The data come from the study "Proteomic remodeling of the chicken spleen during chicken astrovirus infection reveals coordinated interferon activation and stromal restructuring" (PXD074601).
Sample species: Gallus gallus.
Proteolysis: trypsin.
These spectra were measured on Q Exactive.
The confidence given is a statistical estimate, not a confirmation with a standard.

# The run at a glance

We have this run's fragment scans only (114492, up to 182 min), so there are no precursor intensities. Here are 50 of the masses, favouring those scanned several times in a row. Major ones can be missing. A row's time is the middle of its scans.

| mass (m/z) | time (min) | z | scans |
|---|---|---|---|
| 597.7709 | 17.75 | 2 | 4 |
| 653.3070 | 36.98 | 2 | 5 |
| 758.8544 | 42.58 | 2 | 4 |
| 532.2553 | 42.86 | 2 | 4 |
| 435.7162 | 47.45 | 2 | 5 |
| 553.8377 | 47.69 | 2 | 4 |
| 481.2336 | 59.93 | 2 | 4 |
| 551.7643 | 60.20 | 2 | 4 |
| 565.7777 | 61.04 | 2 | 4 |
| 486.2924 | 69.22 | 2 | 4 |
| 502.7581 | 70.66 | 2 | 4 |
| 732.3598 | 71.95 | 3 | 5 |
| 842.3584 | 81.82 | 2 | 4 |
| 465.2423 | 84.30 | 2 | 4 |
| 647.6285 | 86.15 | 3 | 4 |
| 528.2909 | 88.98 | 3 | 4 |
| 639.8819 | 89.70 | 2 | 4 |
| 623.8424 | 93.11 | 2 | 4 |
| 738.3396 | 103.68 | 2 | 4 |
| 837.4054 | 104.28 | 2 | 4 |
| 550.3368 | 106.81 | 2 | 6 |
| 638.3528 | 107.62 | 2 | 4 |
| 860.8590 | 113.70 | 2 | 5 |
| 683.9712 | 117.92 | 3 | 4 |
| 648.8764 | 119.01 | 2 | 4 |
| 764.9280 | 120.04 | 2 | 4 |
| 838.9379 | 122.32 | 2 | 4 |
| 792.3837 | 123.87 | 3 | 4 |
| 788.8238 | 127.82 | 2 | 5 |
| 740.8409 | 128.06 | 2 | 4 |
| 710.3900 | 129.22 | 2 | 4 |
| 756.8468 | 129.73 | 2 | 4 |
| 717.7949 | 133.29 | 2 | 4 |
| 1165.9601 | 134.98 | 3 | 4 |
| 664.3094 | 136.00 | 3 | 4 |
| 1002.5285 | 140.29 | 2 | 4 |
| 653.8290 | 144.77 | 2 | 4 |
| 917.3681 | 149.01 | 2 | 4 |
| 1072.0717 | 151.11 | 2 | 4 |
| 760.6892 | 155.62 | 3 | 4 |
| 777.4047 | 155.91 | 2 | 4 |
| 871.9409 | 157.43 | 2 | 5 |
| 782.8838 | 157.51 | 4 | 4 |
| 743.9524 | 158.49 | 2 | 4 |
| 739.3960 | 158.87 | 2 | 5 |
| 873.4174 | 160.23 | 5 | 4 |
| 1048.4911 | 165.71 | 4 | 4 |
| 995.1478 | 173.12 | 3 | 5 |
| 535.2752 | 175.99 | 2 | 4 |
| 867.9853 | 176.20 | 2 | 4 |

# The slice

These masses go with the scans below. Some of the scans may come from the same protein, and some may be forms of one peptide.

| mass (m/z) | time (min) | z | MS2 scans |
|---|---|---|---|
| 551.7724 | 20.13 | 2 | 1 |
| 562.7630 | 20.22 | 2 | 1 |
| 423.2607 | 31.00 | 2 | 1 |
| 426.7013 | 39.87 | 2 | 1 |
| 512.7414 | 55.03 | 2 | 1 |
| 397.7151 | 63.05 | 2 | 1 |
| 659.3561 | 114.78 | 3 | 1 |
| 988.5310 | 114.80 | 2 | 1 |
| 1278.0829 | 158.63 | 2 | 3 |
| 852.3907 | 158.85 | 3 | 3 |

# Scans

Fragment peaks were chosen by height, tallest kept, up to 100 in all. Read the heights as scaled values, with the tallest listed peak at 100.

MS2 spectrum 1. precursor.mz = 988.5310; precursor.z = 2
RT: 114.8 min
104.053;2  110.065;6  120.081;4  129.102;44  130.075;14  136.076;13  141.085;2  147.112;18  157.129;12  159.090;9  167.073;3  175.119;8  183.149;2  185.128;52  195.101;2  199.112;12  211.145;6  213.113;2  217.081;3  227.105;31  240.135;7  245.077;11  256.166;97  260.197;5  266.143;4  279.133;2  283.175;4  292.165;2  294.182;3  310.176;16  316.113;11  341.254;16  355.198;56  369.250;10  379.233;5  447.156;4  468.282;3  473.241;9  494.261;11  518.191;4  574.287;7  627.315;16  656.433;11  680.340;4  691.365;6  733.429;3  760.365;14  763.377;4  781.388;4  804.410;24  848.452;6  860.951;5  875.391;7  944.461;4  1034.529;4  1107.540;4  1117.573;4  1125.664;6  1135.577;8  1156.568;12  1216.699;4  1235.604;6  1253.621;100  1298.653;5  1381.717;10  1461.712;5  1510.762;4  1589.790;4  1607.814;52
Rank 1: LAALPEKPPAIDWTYYK 99%
Ion assignments: 1253.62 is y10 | 256.17 is b3 | 355.20 is internal-PEK | 185.13 is b2 | 1607.81 is y13 | 129.10 is y1-H2O | 804.41 is y13^2+ | 147.11 is y1 | 627.32 is y10^2+ | 341.25 is a4 | 310.18 is y2 | 760.37 is y5 | 136.08 is imm. Y | 1156.57 is y9 | 494.26 is internal-PPAID | 1381.72 is y11 | 369.25 is b4 | 159.09 is imm. W | 473.24 is y3 | 574.29 is y4 | 875.39 is y6 | 1235.60 is y10-H2O | 691.37 is y11^2+ | 211.15 is internal-LP | 860.95 is y14^2+ | 379.23 is internal-PPAI | 680.34 is internal-PPAIDW | 1589.79 is y13-H2O | 1216.70 is b12 | 1510.76 is y12 | 468.28 is internal-LPEK | 183.15 is internal-LP-CO | 292.17 is y2-H2O

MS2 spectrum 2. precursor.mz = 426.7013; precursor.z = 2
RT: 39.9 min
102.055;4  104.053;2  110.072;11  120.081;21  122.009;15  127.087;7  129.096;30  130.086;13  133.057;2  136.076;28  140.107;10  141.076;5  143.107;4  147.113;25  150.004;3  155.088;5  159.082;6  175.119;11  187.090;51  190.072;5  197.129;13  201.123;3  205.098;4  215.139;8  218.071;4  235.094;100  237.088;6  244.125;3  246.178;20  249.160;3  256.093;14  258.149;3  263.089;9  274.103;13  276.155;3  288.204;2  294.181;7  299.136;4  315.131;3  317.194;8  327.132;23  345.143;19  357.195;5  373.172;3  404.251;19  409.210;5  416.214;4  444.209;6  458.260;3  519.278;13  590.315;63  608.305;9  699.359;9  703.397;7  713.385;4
Rank 1: C[Methylthio]LADSAVK 99%
Ion assignments: 235.09 is a2 | 590.32 is y6 | 147.11 is y1 | 246.18 is y2 | 404.25 is y4 | 345.14 is internal-ADSA | 122.01 is a1 | 256.09 is internal-ADS-H2O | 130.09 is y1-NH3 | 519.28 is y5 | 274.10 is internal-ADS | 263.09 is b2 | 703.40 is y7 | 373.17 is internal-DSAV

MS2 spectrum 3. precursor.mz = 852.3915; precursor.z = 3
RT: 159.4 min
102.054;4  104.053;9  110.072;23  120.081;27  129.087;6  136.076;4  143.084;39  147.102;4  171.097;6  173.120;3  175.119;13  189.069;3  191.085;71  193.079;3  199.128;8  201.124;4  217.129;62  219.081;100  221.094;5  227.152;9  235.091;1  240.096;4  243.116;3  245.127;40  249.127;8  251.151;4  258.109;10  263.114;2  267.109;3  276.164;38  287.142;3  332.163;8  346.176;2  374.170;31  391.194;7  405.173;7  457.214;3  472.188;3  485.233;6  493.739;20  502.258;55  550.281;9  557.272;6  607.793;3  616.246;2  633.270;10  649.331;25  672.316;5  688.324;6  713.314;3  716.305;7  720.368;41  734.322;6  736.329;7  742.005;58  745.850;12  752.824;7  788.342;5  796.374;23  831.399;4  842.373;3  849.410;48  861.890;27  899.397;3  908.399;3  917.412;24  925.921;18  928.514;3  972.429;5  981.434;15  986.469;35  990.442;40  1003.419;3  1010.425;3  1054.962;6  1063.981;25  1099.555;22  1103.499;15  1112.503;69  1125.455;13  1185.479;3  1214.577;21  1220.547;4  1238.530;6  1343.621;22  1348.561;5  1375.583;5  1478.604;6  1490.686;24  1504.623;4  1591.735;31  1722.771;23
Rank 1: SMIPFEQMTFEDLHEAFPETR 99%
Ion assignments: 219.08 is b2 | 191.09 is a2 | 1112.50 is y18^2+ | 742.01 is y18^3+ | 502.26 is y4 | 849.41 is y7 | 720.37 is y6 | 245.13 is internal-PF | 990.44 is y16^2+ | 276.16 is y2 | 986.47 is y8 | 1591.74 is y13 | 374.17 is internal-PFE | 861.89 is y14^2+ | 120.08 is imm. F | 649.33 is y5 | 1063.98 is y17^2+ | 917.41 is y15-NH3^2+ | 1490.69 is y12 | 1722.77 is y14 | 796.37 is y13^2+ | 110.07 is imm. H | 1343.62 is y11 | 1099.56 is y9 | 1214.58 is y10 | 493.74 is y8^2+ | 925.92 is y15^2+ | 981.43 is y16-H2O^2+ | 1103.50 is y18-H2O^2+ | 175.12 is y1 | 745.85 is y12^2+ | 633.27 is internal-PFEQM | 258.11 is internal-EQ | 550.28 is y9^2+ | 104.05 is imm. M | 332.16 is b3 | 1054.96 is y17-H2O^2+ | 485.23 is y4-NH3 | 734.32 is internal-PFEQMT | 672.32 is y11^2+ | 102.05 is imm. E | 240.10 is internal-EQ-H2O | 251.15 is internal-LH | 831.40 is y7-H2O | 607.79 is y10^2+ | 267.11 is internal-HE

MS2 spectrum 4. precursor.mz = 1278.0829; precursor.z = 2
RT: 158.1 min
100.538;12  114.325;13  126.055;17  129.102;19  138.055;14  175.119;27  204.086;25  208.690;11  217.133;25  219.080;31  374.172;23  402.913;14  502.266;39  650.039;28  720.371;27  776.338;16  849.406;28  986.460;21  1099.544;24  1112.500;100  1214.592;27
The same neutral mass as scan 3, at another charge. Shared peaks include that scan's y1, y4, y6, y7, y8, y9, y10 and y18^2+.
Rank 1: SMIPFEQMTFEDLHEAFPETR 90%
Ion assignments: 1112.50 is y18^2+ | 502.27 is y4 | 219.08 is b2 | 849.41 is y7 | 720.37 is y6 | 1214.59 is y10 | 175.12 is y1 | 1099.54 is y9 | 374.17 is internal-PFE | 986.46 is y8

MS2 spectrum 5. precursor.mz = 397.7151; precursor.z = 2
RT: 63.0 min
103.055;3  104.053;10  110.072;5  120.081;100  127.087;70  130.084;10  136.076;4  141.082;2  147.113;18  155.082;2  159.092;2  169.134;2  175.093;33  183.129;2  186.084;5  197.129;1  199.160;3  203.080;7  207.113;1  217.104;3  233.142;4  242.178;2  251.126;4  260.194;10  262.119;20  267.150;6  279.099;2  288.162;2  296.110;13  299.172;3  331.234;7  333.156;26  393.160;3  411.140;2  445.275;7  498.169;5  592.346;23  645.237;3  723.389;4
Rank 1: AMFNALK 99%
Ion assignments: 120.08 is imm. F | 175.09 is a2 | 333.16 is internal-FNA | 592.35 is y5 | 262.12 is internal-FN | 147.11 is y1 | 260.19 is y2 | 104.05 is imm. M | 130.08 is y1-NH3 | 445.28 is y4 | 331.23 is y3 | 723.39 is y6 | 299.17 is internal-NAL | 393.16 is internal-MFN | 288.16 is y5-NH3^2+

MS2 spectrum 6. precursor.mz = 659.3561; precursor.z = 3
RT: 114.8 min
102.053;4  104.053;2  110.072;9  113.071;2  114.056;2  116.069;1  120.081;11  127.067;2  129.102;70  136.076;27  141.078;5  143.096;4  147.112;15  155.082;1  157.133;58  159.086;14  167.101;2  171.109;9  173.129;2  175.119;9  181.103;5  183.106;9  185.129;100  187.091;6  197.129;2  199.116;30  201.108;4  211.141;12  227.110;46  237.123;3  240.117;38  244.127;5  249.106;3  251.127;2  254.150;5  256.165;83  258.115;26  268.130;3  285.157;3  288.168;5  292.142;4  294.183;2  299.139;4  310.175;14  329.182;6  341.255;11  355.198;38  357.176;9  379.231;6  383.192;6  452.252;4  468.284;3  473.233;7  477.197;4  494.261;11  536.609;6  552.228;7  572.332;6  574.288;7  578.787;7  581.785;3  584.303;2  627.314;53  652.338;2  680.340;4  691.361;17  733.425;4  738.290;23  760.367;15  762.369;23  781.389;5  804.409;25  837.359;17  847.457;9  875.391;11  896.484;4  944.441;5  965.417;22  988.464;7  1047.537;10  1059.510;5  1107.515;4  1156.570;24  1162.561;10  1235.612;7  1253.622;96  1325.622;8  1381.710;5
The same neutral mass as scan 1, in a different charge state and at about the same time. Shared peaks include scan 1's y5, y6, y9, y10, y10^2+, y11, y11^2+ and y13^2+.
Rank 1: LAALPEKPPAIDWTYYK 99%
Ion assignments: 185.13 is b2 | 1253.62 is y10 | 256.17 is b3 | 129.10 is y1-H2O | 157.13 is a2 | 627.31 is y10^2+ | 355.20 is internal-PEK | 136.08 is imm. Y | 804.41 is y13^2+ | 1156.57 is y9 | 691.36 is y11^2+ | 147.11 is y1 | 760.37 is y5 | 310.18 is y2 | 494.26 is internal-PPAID | 875.39 is y6 | 578.79 is y9^2+ | 1235.61 is y10-H2O | 574.29 is y4 | 379.23 is internal-PPAI | 1381.71 is y11 | 1059.51 is y8 | 102.05 is imm. E | 452.25 is internal-PEKP | 680.34 is internal-PPAIDW | 237.12 is y3^2+ | 468.28 is internal-LPEK

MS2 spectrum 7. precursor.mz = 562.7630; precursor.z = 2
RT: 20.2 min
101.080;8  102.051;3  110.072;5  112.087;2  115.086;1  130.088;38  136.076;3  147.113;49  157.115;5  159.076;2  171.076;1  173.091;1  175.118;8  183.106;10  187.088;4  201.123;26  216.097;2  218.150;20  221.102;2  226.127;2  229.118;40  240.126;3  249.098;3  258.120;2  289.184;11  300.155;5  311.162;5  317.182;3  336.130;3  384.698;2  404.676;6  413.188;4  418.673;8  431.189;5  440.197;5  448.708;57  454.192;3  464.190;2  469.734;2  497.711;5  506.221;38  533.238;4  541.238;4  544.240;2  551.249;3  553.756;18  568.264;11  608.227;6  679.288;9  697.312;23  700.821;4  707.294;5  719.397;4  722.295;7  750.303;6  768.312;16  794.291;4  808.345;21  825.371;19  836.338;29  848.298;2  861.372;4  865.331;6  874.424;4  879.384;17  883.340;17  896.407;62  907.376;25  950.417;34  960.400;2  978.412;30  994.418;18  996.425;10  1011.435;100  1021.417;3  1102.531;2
Rank 1: IDAQEQEAAK + a sodium ion in place of a proton (+21.982 Da) (site open) 90%
Ion assignments: 1011.44 is y9 | 896.41 is y8 | 448.71 is y8^2+ | 147.11 is y1 | 229.12 is b2 | 506.22 is y9^2+ | 130.09 is y1-NH3 | 950.42 is a9 | 978.41 is b9 | 836.34 is b7 | 201.12 is a2 | 907.38 is b8 | 697.31 is y6 | 808.35 is y7-NH3 | 218.15 is y2 | 825.37 is y7 | 553.76 is parent-H2O^2+ | 879.38 is y8-NH3 | 289.18 is y3 | 568.26 is y5 | 404.68 is y7-NH3^2+ | 497.71 is y9-NH3^2+ | 300.16 is b3 | 440.20 is y8-NH3^2+ | 413.19 is y7^2+ | 551.25 is y5-NH3 | 960.40 is b9-H2O

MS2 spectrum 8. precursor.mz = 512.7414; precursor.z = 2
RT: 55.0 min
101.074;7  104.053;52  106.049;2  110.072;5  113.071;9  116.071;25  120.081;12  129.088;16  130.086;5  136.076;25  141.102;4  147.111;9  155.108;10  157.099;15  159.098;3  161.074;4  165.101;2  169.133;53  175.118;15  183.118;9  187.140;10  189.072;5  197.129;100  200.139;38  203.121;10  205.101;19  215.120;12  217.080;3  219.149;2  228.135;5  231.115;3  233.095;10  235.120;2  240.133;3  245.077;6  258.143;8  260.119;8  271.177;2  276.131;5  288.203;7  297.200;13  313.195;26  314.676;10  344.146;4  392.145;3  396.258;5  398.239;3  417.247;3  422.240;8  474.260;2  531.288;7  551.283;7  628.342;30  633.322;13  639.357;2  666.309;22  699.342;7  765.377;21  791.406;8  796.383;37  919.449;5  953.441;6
Rank 1: AGMVDEFQK 99%
Ion assignments: 104.05 is imm. M | 666.31 is y5 | 765.38 is y6 | 120.08 is imm. F | 147.11 is y1 | 422.24 is y3 | 258.14 is y2-NH3 | 551.28 is y4 | 953.44 is y8 | 130.09 is y1-NH3

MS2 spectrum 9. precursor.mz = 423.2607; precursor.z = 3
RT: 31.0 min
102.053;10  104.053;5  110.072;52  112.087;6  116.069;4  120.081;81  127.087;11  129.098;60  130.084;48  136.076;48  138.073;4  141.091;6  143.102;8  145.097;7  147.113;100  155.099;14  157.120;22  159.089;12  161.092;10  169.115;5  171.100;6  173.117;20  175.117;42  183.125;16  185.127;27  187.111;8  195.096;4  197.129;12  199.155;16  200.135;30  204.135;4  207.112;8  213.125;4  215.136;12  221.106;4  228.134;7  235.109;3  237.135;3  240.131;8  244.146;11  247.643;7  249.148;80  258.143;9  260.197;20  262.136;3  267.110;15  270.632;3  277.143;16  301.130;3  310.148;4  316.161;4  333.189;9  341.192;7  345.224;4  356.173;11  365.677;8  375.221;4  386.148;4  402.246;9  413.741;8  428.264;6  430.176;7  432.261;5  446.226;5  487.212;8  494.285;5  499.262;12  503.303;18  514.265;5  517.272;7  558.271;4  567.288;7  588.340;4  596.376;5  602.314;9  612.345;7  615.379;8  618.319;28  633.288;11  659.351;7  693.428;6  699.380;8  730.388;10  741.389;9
Rank 1: not identified

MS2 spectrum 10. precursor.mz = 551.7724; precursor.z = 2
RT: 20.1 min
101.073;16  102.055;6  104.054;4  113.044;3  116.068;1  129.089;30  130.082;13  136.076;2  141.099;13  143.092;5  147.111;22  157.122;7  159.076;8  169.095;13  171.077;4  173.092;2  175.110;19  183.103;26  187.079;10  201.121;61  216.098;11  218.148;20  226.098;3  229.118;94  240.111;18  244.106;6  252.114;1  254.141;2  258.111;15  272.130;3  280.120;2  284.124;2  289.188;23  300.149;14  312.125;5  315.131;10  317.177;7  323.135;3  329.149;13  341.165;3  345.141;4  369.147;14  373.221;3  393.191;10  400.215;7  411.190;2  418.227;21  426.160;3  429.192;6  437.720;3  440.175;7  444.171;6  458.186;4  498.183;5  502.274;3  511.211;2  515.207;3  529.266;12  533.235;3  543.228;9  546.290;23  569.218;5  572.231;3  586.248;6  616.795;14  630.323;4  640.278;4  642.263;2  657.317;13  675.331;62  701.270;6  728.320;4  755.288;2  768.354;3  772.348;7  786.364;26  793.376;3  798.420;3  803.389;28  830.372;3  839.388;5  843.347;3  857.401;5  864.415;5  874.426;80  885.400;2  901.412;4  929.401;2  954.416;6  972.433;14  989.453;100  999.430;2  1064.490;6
Against scan 7, this peptide measures about 21.98 Da lighter. Recurring here: scan 7's b2, y1, y2 and y3. Moved by the same mass: that scan's b8 to 885.40, y5 to 546.29, y6 to 675.33, y7 to 803.39, y8 to 874.43.
Rank 1: IDAQEQEAAK 99%
Ion assignments: 989.45 is y9 | 229.12 is b2 | 874.43 is y8 | 675.33 is y6 | 201.12 is a2 | 803.39 is y7 | 786.36 is y7-NH3 | 546.29 is y5 | 289.19 is y3 | 147.11 is y1 | 418.23 is y4 | 218.15 is y2 | 258.11 is internal-QE | 972.43 is y9-NH3 | 657.32 is y6-H2O | 529.27 is y5-NH3 | 393.19 is y7-H2O^2+ | 315.13 is internal-DAQ | 400.22 is y4-H2O | 444.17 is internal-DAQE | 102.06 is imm. E | 857.40 is y8-NH3 | 458.19 is internal-EQEA | 515.21 is internal-QEQE | 437.72 is y8^2+ | 885.40 is b8 | 411.19 is b4-NH3

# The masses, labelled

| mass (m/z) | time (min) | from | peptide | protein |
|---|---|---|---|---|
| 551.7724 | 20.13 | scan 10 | IDAQEQEAAK | ATP5H |
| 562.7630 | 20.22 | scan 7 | IDAQEQEAAK with a sodium ion in place of a proton (+21.982 Da) (unlocalised) | ATP5H |
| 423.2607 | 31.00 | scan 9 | no label | - |
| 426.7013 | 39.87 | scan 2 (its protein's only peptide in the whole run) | C[Methylthio]LADSAVK | MINOS1 (rests on one peptide) |
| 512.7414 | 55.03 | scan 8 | AGMVDEFQK | ATP5H |
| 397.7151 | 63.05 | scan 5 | AMFNALK | ATP5H |
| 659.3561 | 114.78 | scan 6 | LAALPEKPPAIDWTYYK | ATP5H |
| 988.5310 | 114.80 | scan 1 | LAALPEKPPAIDWTYYK | ATP5H |
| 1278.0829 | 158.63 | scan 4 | SMIPFEQMTFEDLHEAFPETR | ATP5H |
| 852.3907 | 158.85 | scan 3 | SMIPFEQMTFEDLHEAFPETR | ATP5H |

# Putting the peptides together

- Scans 1, 3, 4, 5, 6, 7, 8 and 10: 5 peptides of ATP synthase subunit d, mitochondrial (ATP5H, E1C658). These scans cover residues 26-32, 42-58, 64-72, 90-99 and 124-144 of its 161 residues.